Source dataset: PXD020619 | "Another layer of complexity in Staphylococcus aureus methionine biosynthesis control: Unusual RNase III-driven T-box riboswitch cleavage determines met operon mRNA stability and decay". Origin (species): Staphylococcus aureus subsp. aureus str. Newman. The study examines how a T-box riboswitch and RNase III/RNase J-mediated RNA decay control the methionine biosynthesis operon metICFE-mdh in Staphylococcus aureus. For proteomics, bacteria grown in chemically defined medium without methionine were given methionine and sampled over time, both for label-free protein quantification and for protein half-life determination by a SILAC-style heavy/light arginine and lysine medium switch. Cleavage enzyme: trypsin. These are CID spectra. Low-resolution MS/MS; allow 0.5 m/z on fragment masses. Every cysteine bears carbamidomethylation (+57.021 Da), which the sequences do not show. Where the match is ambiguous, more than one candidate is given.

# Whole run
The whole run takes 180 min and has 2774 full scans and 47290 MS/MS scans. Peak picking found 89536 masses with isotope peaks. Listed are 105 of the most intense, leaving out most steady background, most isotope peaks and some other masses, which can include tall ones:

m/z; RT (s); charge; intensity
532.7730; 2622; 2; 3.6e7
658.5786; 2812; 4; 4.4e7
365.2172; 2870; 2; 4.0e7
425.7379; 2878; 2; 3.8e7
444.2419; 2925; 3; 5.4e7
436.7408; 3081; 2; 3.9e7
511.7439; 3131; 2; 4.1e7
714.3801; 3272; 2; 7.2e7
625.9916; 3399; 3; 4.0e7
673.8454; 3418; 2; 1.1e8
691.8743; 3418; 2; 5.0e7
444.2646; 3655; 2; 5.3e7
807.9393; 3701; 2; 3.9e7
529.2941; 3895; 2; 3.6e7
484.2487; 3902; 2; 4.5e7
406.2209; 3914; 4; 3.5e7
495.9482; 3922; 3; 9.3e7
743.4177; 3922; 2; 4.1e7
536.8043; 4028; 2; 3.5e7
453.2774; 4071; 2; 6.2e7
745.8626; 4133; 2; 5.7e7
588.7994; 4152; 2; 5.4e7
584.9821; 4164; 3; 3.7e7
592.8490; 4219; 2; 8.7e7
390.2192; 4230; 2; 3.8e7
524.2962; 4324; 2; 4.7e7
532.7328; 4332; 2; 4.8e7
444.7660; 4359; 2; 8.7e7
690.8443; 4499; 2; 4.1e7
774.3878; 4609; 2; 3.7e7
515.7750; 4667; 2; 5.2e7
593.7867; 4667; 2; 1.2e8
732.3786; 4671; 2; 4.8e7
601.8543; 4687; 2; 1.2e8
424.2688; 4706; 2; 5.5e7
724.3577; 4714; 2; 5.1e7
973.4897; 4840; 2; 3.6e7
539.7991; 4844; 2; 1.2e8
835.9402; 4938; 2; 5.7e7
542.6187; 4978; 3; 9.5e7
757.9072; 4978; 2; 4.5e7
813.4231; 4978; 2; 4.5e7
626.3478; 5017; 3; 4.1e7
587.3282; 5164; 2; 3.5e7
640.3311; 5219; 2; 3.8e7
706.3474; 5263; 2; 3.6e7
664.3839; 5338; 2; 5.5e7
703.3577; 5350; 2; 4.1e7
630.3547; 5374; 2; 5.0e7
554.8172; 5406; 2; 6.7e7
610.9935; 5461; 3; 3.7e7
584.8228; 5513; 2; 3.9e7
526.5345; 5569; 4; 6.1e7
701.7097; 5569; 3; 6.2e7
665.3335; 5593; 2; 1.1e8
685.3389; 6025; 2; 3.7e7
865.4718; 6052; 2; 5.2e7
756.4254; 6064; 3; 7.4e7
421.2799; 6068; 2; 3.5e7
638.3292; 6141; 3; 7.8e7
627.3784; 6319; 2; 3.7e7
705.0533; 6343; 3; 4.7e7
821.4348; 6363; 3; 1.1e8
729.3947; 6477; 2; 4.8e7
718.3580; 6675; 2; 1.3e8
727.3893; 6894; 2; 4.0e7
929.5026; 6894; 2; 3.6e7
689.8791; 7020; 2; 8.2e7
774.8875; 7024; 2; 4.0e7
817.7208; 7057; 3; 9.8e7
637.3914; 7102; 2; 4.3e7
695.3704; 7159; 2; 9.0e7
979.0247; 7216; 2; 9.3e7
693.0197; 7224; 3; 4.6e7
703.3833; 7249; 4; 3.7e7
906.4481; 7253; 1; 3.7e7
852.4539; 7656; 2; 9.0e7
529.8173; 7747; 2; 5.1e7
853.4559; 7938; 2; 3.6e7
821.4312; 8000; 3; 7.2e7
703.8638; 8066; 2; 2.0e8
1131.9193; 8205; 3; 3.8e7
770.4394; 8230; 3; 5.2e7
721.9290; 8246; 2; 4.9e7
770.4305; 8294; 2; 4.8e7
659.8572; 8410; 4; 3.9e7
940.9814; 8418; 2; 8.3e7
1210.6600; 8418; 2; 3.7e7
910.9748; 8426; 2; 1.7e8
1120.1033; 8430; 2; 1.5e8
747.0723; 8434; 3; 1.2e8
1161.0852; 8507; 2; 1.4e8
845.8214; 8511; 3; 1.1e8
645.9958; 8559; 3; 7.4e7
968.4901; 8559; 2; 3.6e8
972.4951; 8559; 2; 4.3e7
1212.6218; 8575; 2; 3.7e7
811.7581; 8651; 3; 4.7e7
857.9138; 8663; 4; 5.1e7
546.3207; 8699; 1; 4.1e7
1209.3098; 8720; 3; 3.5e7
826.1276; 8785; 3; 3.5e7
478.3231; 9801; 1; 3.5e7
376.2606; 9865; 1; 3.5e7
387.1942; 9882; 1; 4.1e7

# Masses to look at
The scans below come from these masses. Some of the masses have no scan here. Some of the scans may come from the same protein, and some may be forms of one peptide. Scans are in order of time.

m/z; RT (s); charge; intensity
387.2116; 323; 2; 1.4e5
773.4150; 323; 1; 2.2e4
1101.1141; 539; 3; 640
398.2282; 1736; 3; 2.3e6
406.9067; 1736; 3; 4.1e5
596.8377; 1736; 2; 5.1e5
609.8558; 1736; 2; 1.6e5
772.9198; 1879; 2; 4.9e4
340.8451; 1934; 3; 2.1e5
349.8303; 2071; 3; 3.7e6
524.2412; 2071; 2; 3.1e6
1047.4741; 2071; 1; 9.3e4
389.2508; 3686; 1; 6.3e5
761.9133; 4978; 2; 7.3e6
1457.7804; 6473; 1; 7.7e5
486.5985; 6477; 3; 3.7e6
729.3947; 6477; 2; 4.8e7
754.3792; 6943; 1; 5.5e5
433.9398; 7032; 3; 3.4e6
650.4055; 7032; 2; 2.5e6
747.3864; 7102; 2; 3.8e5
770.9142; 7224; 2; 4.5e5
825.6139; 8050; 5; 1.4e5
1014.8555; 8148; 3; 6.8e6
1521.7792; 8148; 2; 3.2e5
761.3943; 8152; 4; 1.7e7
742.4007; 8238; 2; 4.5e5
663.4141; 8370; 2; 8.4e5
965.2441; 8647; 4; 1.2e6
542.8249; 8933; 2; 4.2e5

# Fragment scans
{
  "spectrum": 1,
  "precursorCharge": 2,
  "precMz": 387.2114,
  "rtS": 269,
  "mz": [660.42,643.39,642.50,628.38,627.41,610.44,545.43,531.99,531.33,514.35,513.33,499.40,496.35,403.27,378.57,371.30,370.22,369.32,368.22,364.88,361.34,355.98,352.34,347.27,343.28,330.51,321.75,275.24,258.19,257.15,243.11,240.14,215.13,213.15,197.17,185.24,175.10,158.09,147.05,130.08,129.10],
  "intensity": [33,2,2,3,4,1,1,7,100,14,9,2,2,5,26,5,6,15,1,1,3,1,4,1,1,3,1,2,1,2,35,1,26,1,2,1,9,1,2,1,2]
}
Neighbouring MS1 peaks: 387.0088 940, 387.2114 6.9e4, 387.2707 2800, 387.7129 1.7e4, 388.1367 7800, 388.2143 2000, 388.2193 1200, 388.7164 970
Labelled peaks: 147.05 (y1) | 403.27 (y4) | 531.33 (y5) | 660.42 (y6) | 243.11 (b2) | 513.33 (b5) | 627.41 (b6) | 129.10 (y1-H2O) | 514.35 (y5-NH3) | 643.39 (y6-NH3) | 215.13 (a2) | 378.57 (p-H2O(2+))
Interpretation: IEQAANK (75%); anything else (25%)

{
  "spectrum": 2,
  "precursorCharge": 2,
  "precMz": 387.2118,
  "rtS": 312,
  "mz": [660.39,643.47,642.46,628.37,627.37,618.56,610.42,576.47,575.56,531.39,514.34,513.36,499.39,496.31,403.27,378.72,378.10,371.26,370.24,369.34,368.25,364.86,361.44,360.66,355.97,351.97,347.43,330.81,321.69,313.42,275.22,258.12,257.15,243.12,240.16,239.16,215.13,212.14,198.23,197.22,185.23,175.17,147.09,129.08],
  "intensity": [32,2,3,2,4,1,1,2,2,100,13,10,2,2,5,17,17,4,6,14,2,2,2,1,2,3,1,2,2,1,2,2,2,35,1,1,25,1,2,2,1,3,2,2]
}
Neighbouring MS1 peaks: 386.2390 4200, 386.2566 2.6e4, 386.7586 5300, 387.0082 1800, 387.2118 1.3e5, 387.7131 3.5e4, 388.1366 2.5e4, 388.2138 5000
Labelled peaks: 147.09 (y1) | 403.27 (y4) | 531.39 (y5) | 660.39 (y6) | 243.12 (b2) | 371.26 (b3) | 513.36 (b5) | 627.37 (b6) | 129.08 (y1-H2O) | 514.34 (y5-NH3) | 642.46 (y6-H2O) | 321.69 (y6-H2O(2+)) | 215.13 (a2) | 378.10 (p-H2O(2+))
Interpretation: IEQAANK (85%); anything else (15%)

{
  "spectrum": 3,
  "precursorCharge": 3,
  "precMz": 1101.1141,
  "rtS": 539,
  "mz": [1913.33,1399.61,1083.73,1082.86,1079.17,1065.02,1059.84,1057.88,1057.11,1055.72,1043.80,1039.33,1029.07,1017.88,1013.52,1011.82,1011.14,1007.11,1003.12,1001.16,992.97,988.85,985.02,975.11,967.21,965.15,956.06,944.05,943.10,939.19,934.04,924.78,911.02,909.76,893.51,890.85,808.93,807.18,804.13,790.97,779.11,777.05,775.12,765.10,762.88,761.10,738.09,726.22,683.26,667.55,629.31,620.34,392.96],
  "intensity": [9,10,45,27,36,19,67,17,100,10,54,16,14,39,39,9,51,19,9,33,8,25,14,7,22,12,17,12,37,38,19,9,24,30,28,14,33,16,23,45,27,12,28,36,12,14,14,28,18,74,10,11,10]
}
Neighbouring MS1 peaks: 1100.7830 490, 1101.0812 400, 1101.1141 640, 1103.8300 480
Labelled peaks: none
Interpretation: unidentified

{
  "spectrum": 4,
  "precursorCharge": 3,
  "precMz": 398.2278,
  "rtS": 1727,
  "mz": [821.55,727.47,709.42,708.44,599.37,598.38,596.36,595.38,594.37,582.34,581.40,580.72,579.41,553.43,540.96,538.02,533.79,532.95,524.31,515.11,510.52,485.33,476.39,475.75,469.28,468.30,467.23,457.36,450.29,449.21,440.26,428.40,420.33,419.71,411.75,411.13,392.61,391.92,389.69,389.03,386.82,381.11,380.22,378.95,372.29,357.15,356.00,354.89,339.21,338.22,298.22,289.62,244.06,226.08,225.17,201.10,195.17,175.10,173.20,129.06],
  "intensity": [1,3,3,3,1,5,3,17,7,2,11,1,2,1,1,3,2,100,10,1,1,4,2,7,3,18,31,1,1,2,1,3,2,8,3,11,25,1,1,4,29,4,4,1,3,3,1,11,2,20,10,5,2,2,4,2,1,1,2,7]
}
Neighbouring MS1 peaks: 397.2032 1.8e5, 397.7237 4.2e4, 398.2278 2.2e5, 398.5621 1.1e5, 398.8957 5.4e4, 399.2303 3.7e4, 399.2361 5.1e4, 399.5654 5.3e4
Labelled peaks: 338.22 (y2) | 467.23 (y3) | 595.38 (y4) | 298.22 (y4(2+)) | 821.55 (y6) | 411.13 (y6(2+)) | 475.75 (y7(2+)) | 532.95 (y8(2+)) | 372.29 (b3) | 485.33 (b4) | 598.38 (b5) | 428.40 (b7(2+)) | 225.17 (b2-H2O) | 581.40 (b5-NH3) | 354.89 (y5(2+) or b6-H2O(2+)) | 392.61 (p-H2O(3+)) | 582.34 (b5-NH3 13C) | 596.36 (y4 13C) | 599.37 (b5 13C)
Interpretation: KNEIIKEYR (99%)

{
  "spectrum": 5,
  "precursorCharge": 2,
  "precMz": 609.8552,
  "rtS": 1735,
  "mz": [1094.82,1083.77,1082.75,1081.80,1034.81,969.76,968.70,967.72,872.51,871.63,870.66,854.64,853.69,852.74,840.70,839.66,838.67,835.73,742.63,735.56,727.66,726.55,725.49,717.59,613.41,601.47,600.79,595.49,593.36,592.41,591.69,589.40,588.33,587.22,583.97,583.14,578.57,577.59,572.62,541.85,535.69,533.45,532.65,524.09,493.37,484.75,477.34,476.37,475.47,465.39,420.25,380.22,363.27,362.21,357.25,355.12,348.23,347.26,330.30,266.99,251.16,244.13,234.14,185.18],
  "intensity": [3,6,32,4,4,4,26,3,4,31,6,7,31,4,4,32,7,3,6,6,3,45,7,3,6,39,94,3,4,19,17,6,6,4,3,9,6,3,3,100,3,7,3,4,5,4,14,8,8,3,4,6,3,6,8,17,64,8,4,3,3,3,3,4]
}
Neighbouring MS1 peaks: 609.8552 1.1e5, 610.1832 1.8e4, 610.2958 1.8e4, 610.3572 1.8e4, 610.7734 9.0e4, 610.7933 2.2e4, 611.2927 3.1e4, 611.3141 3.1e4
Labelled peaks: 185.18 (y1) | 348.23 (y2) | 477.34 (y3) | 613.41 (y4) | 726.55 (y5) | 839.66 (y6) | 968.70 (y7) | 1082.75 (y8) | 541.85 (y8(2+)) | 380.22 (b3) | 493.37 (b4) | 742.63 (b6) | 871.63 (b7) | 1034.81 (b8) | 330.30 (y2-H2O) | 595.49 (y4-H2O) | 362.21 (b3-H2O) | 475.47 (b4-H2O) | 476.37 (b4-NH3) | 589.40 (b5-NH3) | 725.49 (b6-NH3) | 853.69 (b7-H2O) | 465.39 (a4) | 600.79 (p-H2O(2+)) | 727.66 (y5 13C) | 840.70 (y6 13C) | 872.51 (b7 13C) | 969.76 (y7 13C) | 1083.77 (y8 13C)
Interpretation: K(+8)NEIIK(+8)EYR(+10) (99%)

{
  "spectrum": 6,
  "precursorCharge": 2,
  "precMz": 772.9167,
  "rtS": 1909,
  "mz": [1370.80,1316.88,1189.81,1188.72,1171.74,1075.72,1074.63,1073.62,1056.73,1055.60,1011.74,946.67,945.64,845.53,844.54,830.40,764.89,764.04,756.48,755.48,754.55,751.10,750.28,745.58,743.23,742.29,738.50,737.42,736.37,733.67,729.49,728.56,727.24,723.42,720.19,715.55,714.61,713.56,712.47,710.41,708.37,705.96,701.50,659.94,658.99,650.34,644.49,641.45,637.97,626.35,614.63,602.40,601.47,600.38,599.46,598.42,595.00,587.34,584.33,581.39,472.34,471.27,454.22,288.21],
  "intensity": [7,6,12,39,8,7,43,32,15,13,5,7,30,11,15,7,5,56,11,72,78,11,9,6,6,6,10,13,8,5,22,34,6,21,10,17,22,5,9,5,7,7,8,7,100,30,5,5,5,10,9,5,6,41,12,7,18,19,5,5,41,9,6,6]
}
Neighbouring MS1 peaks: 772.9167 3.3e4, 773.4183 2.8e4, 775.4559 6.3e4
Labelled peaks: 288.21 (y2) | 472.34 (y4) | 587.34 (y5) | 715.55 (y6) | 844.54 (y7) | 945.64 (y8) | 1074.63 (y9) | 1188.72 (y10) | 595.00 (y10(2+)) | 1316.88 (y11) | 658.99 (y11(2+)) | 723.42 (y12(2+)) | 471.27 (b4) | 600.38 (b5) | 701.50 (b6) | 830.40 (b7) | 1073.62 (b9) | 1370.80 (b12) | 1171.74 (y10-NH3) | 714.61 (y12-H2O(2+)) | 454.22 (b4-NH3) | 1055.60 (b9-H2O) | 764.04 (p-H2O(2+)) | 601.47 (b5 13C) | 946.67 (y8 13C) | 1075.72 (y9 13C) | 1189.81 (y10 13C)
Interpretation: VEKNETEKDALIR (99%)

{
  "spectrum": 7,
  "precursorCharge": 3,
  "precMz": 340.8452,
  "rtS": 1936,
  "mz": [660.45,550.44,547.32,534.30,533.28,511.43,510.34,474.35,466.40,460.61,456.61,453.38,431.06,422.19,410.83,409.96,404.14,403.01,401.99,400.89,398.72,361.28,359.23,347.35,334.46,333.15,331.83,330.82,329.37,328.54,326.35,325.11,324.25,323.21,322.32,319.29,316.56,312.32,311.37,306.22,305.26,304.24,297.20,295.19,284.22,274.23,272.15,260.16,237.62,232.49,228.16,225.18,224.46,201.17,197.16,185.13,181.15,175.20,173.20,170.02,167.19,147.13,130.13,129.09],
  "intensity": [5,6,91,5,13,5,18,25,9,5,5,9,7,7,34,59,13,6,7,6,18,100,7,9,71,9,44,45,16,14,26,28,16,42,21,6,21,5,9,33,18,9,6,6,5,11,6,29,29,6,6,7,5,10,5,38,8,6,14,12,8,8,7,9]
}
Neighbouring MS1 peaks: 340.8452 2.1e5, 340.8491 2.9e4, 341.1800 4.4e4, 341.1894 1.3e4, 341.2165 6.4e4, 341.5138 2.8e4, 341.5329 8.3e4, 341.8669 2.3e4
Labelled peaks: 147.13 (y1) | 260.16 (y2) | 361.28 (y3) | 181.15 (y3(2+)) | 453.38 (y8(2+)) | 660.45 (b6) | 330.82 (b6(2+)) | 129.09 (y1-H2O)
Interpretation: DEASEKTIK (30%); anything else (70%)

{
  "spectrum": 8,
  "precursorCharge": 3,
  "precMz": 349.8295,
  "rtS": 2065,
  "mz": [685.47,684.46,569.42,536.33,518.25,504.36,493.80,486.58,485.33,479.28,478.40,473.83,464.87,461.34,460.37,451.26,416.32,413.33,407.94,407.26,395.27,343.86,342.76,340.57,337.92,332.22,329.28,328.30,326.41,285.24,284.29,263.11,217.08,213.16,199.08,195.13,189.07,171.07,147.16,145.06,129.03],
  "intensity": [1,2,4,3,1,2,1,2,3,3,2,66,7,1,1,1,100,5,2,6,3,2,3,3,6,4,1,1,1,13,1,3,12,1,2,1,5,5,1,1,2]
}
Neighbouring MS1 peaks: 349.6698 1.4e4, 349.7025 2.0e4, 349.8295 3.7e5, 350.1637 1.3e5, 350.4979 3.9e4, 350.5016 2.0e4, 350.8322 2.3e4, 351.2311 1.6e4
Labelled peaks: 413.33 (y3) | 569.42 (y5) | 285.24 (y5(2+)) | 684.46 (y6) | 342.76 (y6(2+)) | 416.32 (y7(2+)) | 473.83 (y8(2+)) | 217.08 (b2) | 479.28 (b4) | 536.33 (b5) | 395.27 (y3-H2O) | 407.26 (y7-H2O(2+)) | 464.87 (y8-H2O(2+)) | 199.08 (b2-H2O)
Interpretation: TDFDGVEHK (99%)

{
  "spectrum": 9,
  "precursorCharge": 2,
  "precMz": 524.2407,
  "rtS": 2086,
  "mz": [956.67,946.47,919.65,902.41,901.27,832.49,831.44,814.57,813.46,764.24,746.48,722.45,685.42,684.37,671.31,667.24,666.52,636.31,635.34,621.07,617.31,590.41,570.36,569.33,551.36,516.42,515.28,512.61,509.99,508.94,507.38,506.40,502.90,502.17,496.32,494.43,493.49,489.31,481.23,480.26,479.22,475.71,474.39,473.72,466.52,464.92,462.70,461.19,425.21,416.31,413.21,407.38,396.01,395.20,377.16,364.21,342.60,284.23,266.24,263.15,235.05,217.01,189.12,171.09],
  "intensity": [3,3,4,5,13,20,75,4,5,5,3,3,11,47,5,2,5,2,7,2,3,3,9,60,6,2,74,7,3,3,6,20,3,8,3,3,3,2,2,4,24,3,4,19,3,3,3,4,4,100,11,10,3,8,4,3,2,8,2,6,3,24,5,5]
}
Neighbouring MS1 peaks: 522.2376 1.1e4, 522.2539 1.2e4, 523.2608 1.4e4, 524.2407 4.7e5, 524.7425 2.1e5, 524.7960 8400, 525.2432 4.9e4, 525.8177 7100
The same neutral mass as scan 8, in a different charge state and at about the same time. Shared peaks include that scan's b2, b4, y3, y5, y6, y7(2+) and y8(2+).
Labelled peaks: 284.23 (y2) | 413.21 (y3) | 569.33 (y5) | 684.37 (y6) | 831.44 (y7) | 416.31 (y7(2+)) | 946.47 (y8) | 473.72 (y8(2+)) | 217.01 (b2) | 364.21 (b3) | 479.22 (b4) | 635.34 (b6) | 901.27 (b8) | 266.24 (y2-H2O) | 395.20 (y3-H2O) | 551.36 (y5-H2O) | 813.46 (y7-H2O) | 407.38 (y7-H2O(2+)) | 461.19 (b4-H2O) | 617.31 (b6-H2O) | 189.12 (a2) | 515.28 (p-H2O(2+)) | 396.01 (y3-H2O 13C) | 480.26 (b4 13C) | 570.36 (y5 13C) | 636.31 (b6 13C) | 685.42 (y6 13C) | 814.57 (y7-H2O 13C) | 832.49 (y7 13C) | 902.41 (b8 13C)
Interpretation: TDFDGVEHK (99%)

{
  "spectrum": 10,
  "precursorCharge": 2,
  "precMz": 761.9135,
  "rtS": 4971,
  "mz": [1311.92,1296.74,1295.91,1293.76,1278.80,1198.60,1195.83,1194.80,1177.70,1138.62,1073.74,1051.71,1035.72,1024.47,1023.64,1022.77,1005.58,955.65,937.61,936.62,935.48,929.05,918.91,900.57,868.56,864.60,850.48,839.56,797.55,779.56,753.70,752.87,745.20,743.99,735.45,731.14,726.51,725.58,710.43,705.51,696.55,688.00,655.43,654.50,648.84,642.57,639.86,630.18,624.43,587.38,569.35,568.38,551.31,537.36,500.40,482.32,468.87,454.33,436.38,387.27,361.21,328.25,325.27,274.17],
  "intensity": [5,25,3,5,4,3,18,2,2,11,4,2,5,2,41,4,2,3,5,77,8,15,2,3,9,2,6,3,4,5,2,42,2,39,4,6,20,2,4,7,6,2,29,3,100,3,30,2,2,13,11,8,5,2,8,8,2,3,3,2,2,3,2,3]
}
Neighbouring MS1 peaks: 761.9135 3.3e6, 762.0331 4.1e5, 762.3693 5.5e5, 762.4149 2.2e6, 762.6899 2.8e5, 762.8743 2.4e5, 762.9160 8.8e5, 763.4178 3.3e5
Labelled peaks: 325.27 (y3) | 454.33 (y4) | 568.38 (y5) | 655.43 (y6) | 726.51 (y7) | 839.56 (y8) | 936.62 (y9) | 1023.64 (y10) | 1138.62 (y11) | 1195.83 (y12) | 1296.74 (y13) | 648.84 (y13(2+)) | 705.51 (y14(2+)) | 328.25 (b3) | 500.40 (b5) | 587.38 (b6) | 797.55 (b8) | 868.56 (b9) | 955.65 (b10) | 1198.60 (b12) | 436.38 (y4-H2O) | 551.31 (y5-NH3) | 1005.58 (y10-H2O) | 1177.70 (y12-H2O) | 1278.80 (y13-H2O) | 639.86 (y13-H2O(2+)) | 482.32 (b5-H2O) | 569.35 (b6-H2O) | 779.56 (b8-H2O) | 850.48 (b9-H2O) | 1051.71 (b11-H2O) | 1293.76 (b13-H2O) | 752.87 (p-H2O(2+)) | 1024.47 (y10 13C)
Interpretation: LLTGDSPLASNELGK(+8) (99%)

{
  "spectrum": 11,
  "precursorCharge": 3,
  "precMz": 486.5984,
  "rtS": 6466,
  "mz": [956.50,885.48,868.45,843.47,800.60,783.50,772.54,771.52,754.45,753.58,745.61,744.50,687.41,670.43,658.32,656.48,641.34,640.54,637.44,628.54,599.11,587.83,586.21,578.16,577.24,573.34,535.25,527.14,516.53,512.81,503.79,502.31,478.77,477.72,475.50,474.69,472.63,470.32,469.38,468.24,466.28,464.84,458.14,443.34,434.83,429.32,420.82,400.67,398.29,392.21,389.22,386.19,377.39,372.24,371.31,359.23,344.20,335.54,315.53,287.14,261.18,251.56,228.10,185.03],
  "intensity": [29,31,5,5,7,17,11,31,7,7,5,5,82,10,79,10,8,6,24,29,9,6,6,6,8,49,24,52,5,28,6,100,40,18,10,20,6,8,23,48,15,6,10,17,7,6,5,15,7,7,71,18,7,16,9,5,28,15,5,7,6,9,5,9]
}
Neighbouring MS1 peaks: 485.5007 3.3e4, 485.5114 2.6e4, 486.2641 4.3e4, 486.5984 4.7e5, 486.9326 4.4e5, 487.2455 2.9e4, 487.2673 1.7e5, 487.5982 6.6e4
Labelled peaks: 261.18 (y2) | 389.22 (y3) | 502.31 (y4) | 251.56 (y4(2+)) | 573.34 (y5) | 287.14 (y5(2+)) | 687.41 (y6) | 344.20 (y6(2+)) | 800.60 (y7) | 400.67 (y7(2+)) | 466.28 (y8(2+)) | 587.83 (y10(2+)) | 637.44 (y11(2+)) | 185.03 (b2) | 398.29 (b4) | 527.14 (b5) | 658.32 (b6) | 771.52 (b7) | 386.19 (b7(2+)) | 885.48 (b8) | 443.34 (b8(2+)) | 956.50 (b9) | 478.77 (b9(2+)) | 535.25 (b10(2+)) | 656.48 (b12(2+)) | 371.31 (y3-H2O) | 372.24 (y3-NH3) | 628.54 (y11-H2O(2+)) | 641.34 (b6-NH3) | 377.39 (b7-H2O(2+)) | 868.45 (b8-NH3) | 772.54 (b7 13C)
Interpretation: LAVNEMLNAIQNK (99%)

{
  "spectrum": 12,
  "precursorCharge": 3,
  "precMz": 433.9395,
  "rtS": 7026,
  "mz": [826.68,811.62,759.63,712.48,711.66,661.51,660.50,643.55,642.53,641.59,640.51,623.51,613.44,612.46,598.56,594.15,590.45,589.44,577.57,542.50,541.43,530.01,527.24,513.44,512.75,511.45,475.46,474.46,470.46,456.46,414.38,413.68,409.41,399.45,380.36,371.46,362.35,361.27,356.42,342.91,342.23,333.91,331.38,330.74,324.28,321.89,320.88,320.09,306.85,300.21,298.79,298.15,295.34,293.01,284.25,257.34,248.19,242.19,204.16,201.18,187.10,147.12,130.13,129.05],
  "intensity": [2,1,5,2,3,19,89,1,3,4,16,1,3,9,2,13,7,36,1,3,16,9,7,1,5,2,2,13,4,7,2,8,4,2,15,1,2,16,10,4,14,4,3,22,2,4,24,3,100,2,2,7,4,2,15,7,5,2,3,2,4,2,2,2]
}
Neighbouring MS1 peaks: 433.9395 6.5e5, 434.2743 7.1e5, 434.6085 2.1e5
Labelled peaks: 248.19 (y2) | 361.27 (y3) | 474.46 (y4) | 589.44 (y5) | 295.34 (y5(2+)) | 660.50 (y6) | 330.74 (y6(2+)) | 759.63 (y7) | 380.36 (y7(2+)) | 530.01 (y9(2+)) | 594.15 (y10(2+)) | 541.43 (b4) | 640.51 (b5) | 320.88 (b5(2+)) | 711.66 (b6) | 356.42 (b6(2+)) | 826.68 (b7) | 413.68 (b7(2+)) | 470.46 (b8(2+)) | 456.46 (y4-H2O) | 362.35 (y3 13C) | 475.46 (y4 13C) | 542.50 (b4 13C) | 590.45 (y5 13C) | 641.59 (b5 13C) | 661.51 (y6 13C) | 712.48 (b6 13C)
Interpretation: LKWLVADLLTK (99%)

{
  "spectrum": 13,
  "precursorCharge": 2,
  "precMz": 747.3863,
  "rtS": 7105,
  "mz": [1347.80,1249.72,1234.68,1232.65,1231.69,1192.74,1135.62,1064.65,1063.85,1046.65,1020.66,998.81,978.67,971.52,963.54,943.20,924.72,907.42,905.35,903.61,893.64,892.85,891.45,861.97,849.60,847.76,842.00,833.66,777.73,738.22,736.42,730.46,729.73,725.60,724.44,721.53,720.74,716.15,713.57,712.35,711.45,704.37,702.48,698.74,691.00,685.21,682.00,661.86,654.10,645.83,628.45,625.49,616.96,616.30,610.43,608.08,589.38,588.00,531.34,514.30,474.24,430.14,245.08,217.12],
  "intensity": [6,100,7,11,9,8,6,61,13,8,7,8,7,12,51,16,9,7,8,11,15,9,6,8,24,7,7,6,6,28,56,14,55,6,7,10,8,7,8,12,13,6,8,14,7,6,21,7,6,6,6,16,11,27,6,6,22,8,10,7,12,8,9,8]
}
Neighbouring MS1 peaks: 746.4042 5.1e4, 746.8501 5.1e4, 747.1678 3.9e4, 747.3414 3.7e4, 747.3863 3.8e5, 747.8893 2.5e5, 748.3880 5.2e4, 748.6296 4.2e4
Labelled peaks: 474.24 (y4) | 589.38 (y5) | 736.42 (y6) | 849.60 (y7) | 963.54 (y8) | 1064.65 (y9) | 1192.74 (y10) | 1249.72 (y11) | 625.49 (y11(2+)) | 682.00 (y12(2+)) | 245.08 (b2) | 430.14 (b4) | 531.34 (b5) | 1020.66 (b9) | 1135.62 (b10) | 1234.68 (b11) | 1347.80 (b12) | 1046.65 (y9-H2O) | 588.00 (y10-H2O(2+)) | 1231.69 (y11-H2O) | 1232.65 (y11-NH3) | 514.30 (b5-NH3) | 628.45 (b6-NH3) | 217.12 (a2) | 730.46 (a7)
Interpretation: MIGQTNLFDDVLK (99%)

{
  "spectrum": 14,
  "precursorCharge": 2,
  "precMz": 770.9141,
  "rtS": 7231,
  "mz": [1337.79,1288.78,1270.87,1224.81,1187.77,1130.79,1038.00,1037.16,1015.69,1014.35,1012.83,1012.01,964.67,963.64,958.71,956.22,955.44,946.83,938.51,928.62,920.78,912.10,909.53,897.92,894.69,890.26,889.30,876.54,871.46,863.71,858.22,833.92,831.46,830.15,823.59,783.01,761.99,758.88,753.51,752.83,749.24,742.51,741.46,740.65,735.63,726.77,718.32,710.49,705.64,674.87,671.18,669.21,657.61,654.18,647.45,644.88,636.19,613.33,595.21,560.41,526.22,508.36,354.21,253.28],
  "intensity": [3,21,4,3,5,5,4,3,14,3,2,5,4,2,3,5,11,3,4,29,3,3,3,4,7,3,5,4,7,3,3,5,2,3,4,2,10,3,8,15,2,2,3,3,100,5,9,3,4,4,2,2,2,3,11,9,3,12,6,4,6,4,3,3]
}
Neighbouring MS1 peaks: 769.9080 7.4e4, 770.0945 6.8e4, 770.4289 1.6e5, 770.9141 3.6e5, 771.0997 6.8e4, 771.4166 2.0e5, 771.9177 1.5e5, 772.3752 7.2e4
Labelled peaks: 560.41 (y5) | 647.45 (y6) | 718.32 (y7) | 831.46 (y8) | 928.62 (y9) | 1015.69 (y10) | 1130.79 (y11) | 1187.77 (y12) | 1288.78 (y13) | 644.88 (y13(2+)) | 253.28 (b2) | 354.21 (b3) | 613.33 (b6) | 710.49 (b7) | 823.59 (b8) | 894.69 (b9) | 1224.81 (b12) | 1337.79 (b13) | 1270.87 (y13-H2O) | 876.54 (b9-H2O) | 963.64 (b10-H2O) | 761.99 (p-H2O(2+))
Interpretation: (+26)-LLTGDSPLASNELGK (85%); anything else (15%)

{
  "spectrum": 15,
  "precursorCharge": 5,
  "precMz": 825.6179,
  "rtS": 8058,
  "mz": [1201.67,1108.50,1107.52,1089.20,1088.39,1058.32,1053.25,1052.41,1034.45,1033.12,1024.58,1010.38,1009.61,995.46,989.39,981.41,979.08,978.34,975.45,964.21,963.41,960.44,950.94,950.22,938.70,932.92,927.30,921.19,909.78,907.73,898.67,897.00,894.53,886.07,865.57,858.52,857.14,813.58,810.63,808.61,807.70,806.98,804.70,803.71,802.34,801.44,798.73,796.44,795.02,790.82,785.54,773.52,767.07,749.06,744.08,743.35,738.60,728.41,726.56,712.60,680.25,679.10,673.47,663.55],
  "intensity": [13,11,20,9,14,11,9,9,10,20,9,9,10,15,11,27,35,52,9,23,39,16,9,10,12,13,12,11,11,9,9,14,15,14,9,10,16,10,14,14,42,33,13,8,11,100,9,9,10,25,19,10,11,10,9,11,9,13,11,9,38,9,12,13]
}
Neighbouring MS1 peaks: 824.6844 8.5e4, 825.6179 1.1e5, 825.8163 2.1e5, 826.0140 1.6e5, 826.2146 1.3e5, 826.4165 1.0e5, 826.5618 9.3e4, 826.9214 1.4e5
Labelled peaks: 894.53 (y8) | 995.46 (y9) | 680.25 (b13(2+))
Interpretation: AVAKSVTFSTGYFKDSEENEVDVNALVNGGTLAIYMGVK (90%)

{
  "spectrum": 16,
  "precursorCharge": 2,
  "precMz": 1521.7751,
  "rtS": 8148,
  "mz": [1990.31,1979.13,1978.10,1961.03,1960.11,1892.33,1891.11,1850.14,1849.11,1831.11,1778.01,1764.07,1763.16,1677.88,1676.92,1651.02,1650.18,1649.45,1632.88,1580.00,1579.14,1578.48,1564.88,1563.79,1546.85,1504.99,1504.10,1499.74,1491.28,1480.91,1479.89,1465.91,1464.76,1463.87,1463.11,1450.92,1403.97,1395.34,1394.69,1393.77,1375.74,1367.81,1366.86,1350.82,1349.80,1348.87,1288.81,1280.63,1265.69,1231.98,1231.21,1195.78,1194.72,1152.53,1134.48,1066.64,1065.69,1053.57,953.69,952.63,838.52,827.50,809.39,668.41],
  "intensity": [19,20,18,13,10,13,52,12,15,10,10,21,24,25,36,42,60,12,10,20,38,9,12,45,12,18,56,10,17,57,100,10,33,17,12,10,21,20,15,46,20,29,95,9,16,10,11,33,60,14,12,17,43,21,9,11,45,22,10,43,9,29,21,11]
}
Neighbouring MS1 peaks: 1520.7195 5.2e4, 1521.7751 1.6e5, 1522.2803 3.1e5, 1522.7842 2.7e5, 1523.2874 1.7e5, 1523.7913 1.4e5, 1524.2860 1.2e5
Labelled peaks: 668.41 (y5) | 838.52 (y7) | 952.63 (y8) | 1065.69 (y9) | 1194.72 (y10) | 1265.69 (y11) | 1366.86 (y12) | 1479.89 (y13) | 1579.14 (y14) | 1650.18 (y15) | 1763.16 (y16) | 1891.11 (y17) | 1990.31 (y18) | 1231.21 (y23(2+)) | 1288.81 (y24(2+)) | 1403.97 (y26(2+)) | 827.50 (b8) | 1053.57 (b10) | 1152.53 (b11) | 1280.63 (b12) | 1393.77 (b13) | 1464.76 (b14) | 1563.79 (b15) | 1676.92 (b16) | 1778.01 (b17) | 1849.11 (b18) | 1978.10 (b19) | 1348.87 (y12-H2O) | 1349.80 (y12-NH3) | 809.39 (b8-H2O) | 1375.74 (b13-H2O) | 1546.85 (b15-NH3) | 1831.11 (b18-H2O) | 1960.11 (b19-H2O) | 1961.03 (b19-NH3) | 953.69 (y8 13C) | 1066.64 (y9 13C) | 1195.78 (y10 13C) | 1350.82 (y12-NH3 13C) | 1367.81 (y12 13C) | 1394.69 (b13 13C) | 1465.91 (b14 13C) | 1480.91 (y13 13C) | 1564.88 (b15 13C) | 1580.00 (y14 13C) | 1651.02 (y15 13C) | 1677.88 (b16 13C) | 1764.07 (y16 13C) | 1850.14 (b18 13C) | 1979.13 (b19 13C)
Interpretation: VHETDTGSPEVQIAVLTAEINAVNEHLR (99%)

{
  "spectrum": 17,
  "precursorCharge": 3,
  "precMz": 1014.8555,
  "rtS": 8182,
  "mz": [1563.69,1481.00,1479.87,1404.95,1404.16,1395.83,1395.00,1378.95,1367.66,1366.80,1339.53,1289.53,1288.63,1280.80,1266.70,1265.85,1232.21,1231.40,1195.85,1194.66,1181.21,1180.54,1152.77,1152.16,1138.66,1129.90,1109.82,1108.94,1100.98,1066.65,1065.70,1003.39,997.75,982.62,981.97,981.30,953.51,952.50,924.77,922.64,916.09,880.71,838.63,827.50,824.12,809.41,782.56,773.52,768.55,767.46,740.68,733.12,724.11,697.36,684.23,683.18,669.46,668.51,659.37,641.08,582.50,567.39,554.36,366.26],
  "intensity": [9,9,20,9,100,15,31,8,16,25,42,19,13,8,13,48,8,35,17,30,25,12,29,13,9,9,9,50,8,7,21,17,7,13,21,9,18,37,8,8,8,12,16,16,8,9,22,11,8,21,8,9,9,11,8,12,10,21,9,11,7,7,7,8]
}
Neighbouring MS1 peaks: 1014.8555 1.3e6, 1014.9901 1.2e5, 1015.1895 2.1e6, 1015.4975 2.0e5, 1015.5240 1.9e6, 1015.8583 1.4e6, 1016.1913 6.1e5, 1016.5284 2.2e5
Same neutral mass as scan 16, in a different charge state. Recurring here: scan 16's y9, y10, y11, y12, y13, y23(2+), y24(2+) and y26(2+).
Labelled peaks: 668.51 (y5) | 767.46 (y6) | 838.63 (y7) | 952.50 (y8) | 1065.70 (y9) | 1194.66 (y10) | 1265.85 (y11) | 1366.80 (y12) | 1479.87 (y13) | 1108.94 (y20(2+)) | 1152.16 (y21(2+)) | 1231.40 (y23(2+)) | 1288.63 (y24(2+)) | 1339.53 (y25(2+)) | 1404.16 (y26(2+)) | 366.26 (b3) | 582.50 (b5) | 827.50 (b8) | 1280.80 (b12) | 641.08 (b12(2+)) | 697.36 (b13(2+)) | 733.12 (b14(2+)) | 1563.69 (b15) | 782.56 (b15(2+)) | 1138.66 (b22(2+)) | 1395.00 (y26-H2O(2+)) | 809.41 (b8-H2O) | 724.11 (b14-H2O(2+)) | 773.52 (b15-H2O(2+)) | 880.71 (b17-H2O(2+)) | 916.09 (b18-H2O(2+)) | 1129.90 (b22-H2O(2+)) | 740.68 (y13(2+) or b7) | 669.46 (y5 13C) | 768.55 (y6 13C) | 953.51 (y8 13C) | 1066.65 (y9 13C) | 1195.85 (y10 13C) | 1266.70 (y11 13C) | 1367.66 (y12 13C) | 1481.00 (y13 13C)
Interpretation: VHETDTGSPEVQIAVLTAEINAVNEHLR (99%)

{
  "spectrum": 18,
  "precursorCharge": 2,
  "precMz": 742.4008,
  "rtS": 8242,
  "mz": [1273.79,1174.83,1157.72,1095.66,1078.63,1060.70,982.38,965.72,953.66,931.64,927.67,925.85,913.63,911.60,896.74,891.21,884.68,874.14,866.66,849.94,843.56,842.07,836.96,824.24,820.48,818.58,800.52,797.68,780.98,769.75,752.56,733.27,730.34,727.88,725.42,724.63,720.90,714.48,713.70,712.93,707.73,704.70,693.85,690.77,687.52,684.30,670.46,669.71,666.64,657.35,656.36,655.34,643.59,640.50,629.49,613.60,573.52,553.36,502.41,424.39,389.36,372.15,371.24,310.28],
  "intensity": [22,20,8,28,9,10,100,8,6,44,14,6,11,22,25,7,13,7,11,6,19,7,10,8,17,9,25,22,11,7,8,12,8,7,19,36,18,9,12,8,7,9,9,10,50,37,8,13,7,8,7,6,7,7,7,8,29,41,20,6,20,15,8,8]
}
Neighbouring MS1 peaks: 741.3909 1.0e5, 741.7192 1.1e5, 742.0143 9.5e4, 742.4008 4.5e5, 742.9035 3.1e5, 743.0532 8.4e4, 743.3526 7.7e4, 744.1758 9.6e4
Relative to scan 11, the neutral mass is about 26.01 Da heavier. Shared peaks include scan 11's y3, y4, y5, y6 and y7. Shifted by that mass: scan 11's b4 to 424.39, b5 to 553.36, b6 to 684.30, b7 to 797.68, b8 to 911.60.
Labelled peaks: 389.36 (y3) | 502.41 (y4) | 573.52 (y5) | 687.52 (y6) | 800.52 (y7) | 931.64 (y8) | 1060.70 (y9) | 1174.83 (y10) | 1273.79 (y11) | 310.28 (b3) | 424.39 (b4) | 553.36 (b5) | 684.30 (b6) | 797.68 (b7) | 911.60 (b8) | 982.38 (b9) | 1095.66 (b10) | 371.24 (y3-H2O) | 1157.72 (y10-NH3) | 666.64 (b6-H2O) | 965.72 (b9-NH3) | 1078.63 (b10-NH3)
Interpretation: (+26)-LAVNEMLNAIQNK (90%)

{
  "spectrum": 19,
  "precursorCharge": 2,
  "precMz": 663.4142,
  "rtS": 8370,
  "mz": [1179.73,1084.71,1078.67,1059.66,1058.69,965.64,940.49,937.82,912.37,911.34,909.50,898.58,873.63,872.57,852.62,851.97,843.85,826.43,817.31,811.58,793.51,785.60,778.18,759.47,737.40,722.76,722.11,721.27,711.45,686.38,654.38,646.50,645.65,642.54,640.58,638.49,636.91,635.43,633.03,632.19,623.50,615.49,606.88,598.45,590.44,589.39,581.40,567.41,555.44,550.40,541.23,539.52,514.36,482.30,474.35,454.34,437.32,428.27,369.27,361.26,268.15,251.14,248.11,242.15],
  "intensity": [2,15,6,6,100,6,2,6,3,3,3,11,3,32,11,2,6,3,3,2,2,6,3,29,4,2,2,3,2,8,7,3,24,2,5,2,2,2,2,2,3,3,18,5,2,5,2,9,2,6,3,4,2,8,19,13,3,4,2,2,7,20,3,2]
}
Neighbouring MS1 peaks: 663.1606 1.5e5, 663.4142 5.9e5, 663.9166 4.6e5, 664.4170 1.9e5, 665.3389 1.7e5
Labelled peaks: none
Interpretation: none found

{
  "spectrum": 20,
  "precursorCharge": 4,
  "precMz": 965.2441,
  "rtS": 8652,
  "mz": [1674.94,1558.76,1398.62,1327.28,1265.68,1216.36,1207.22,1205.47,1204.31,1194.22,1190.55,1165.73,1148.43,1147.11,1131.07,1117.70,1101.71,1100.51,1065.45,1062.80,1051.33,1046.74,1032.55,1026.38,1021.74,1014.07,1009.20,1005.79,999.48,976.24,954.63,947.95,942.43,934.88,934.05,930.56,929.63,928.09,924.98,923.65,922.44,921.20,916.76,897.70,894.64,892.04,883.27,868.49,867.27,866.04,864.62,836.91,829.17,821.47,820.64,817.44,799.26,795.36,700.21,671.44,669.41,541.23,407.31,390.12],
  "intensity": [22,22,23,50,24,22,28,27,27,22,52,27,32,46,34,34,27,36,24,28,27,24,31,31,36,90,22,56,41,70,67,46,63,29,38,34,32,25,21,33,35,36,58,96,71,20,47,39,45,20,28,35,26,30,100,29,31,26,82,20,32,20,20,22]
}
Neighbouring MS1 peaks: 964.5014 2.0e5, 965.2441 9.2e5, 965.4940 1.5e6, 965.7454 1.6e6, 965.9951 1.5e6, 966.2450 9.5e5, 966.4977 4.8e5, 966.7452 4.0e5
Labelled peaks: 541.23 (y4) | 1205.47 (y10) | 1009.20 (y18(2+)) | 1065.45 (y19(2+)) | 671.44 (b18(3+)) | 1327.28 (b24(2+))
Interpretation: EYRVHETDTGSPEVQIAVLTAEINAVN(deam)EHLRTHK (15%); EYRVHETDTGSPEVQIAVLTAEINAVNEHLRTHK as its M+1 isotope (5%); EYRVHETDTGSPEVQIAVLTAEIN(deam)AVNEHLRTHK (5%); anything else (75%)

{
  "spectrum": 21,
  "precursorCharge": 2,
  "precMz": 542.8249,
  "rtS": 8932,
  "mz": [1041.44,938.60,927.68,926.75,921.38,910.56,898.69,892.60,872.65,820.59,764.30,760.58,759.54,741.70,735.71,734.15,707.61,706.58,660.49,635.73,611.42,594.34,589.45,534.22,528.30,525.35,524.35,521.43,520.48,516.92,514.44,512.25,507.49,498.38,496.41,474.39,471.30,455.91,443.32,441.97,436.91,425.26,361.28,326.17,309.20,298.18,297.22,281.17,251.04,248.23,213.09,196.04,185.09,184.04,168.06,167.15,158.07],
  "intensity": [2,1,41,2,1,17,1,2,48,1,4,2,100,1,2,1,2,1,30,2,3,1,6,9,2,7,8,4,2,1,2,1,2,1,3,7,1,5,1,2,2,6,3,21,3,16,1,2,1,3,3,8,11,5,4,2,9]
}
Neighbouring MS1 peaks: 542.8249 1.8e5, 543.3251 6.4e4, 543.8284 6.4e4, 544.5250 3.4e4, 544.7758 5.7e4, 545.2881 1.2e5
Against scan 12, the neutral mass is about 215.16 Da lighter. The peaks in common include that scan's y2, y3, y4, y5, y6 and y7. Shifted by that mass: scan 12's b4 to 326.17 (b2 here), b5 to 425.26 (b3 here), b6 to 496.41 (b4 here), b7 to 611.42 (b5 here).
Labelled peaks: 248.23 (y2) | 361.28 (y3) | 474.39 (y4) | 589.45 (y5) | 660.49 (y6) | 759.54 (y7) | 872.65 (y8) | 213.09 (b1) | 326.17 (b2) | 425.26 (b3) | 496.41 (b4) | 611.42 (b5) | 938.60 (b8) | 309.20 (b2-NH3) | 185.09 (a1) | 298.18 (a2) | 910.56 (a8) | 534.22 (p-H2O(2+)) | 760.58 (y7 13C)
Interpretation: (+26)-WLVADLLTK (60%); anything else (40%)

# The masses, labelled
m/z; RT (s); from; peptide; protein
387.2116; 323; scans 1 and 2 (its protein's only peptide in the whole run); IEQAANK; lytR (rests on one peptide)
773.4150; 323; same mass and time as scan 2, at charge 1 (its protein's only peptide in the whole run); IEQAANK; lytR (rests on one peptide)
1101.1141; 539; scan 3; unlabelled; -
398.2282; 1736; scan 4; KNEIIKEYR; rpsO
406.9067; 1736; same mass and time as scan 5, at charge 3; K(+8)NEIIK(+8)EYR(+10); rpsO
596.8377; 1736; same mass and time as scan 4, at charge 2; KNEIIKEYR; rpsO
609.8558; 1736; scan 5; K(+8)NEIIK(+8)EYR(+10); rpsO
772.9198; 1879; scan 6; VEKNETEKDALIR; 8-oxo-dGTP diphosphatase (A0A0H3KAH9)
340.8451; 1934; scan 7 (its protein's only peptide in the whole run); DEASEKTIK (only a guess); Phage tail tape measure protein (A0A6G4JJD3), if the peptide is right (rests on one peptide)
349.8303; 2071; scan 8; TDFDGVEHK; hchA
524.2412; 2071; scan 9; TDFDGVEHK; hchA
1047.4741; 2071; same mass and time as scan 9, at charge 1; TDFDGVEHK; hchA
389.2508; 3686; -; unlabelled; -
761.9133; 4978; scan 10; LLTGDSPLASNELGK(+8); hchA
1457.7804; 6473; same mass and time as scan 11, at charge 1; LAVNEMLNAIQNK; hchA
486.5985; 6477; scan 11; LAVNEMLNAIQNK; hchA
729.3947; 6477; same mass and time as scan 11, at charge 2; LAVNEMLNAIQNK; hchA
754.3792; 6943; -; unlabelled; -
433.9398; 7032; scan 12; LKWLVADLLTK; hchA
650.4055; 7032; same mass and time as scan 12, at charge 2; LKWLVADLLTK; hchA
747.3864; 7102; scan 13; MIGQTNLFDDVLK; Uncharacterized protein (A0A0H3K8I0)
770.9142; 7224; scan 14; (+26)-LLTGDSPLASNELGK; hchA
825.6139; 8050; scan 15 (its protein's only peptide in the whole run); AVAKSVTFSTGYFKDSEENEVDVNALVNGGTLAIYMGVK; nasF (rests on one peptide)
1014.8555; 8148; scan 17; VHETDTGSPEVQIAVLTAEINAVNEHLR; rpsO
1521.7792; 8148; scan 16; VHETDTGSPEVQIAVLTAEINAVNEHLR; rpsO
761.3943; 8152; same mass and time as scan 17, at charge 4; VHETDTGSPEVQIAVLTAEINAVNEHLR; rpsO
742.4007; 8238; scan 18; (+26)-LAVNEMLNAIQNK; hchA
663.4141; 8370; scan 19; unlabelled; -
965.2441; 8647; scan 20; EYRVHETDTGSPEVQIAVLTAEINAVN(deam)EHLRTHK (only a guess); rpsO, if the peptide is right
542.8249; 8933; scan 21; (+26)-WLVADLLTK (uncertain); hchA, if the peptide is right

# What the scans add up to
- Scans 4, 5, 16 and 17: 2 peptides of Small ribosomal subunit protein uS15 (rpsO, A6QGH2). These scans cover residues 8-44 of its 89 residues. Scan 20 may belong here too.
- Scans 8, 9, 10, 11, 12, 14 and 18: 4 peptides of Protein/nucleic acid deglycase HchA (hchA, A6QEK3). These scans cover residues 37-45, 235-245 and 265-292 of its 292 residues. Scan 21 may belong here too.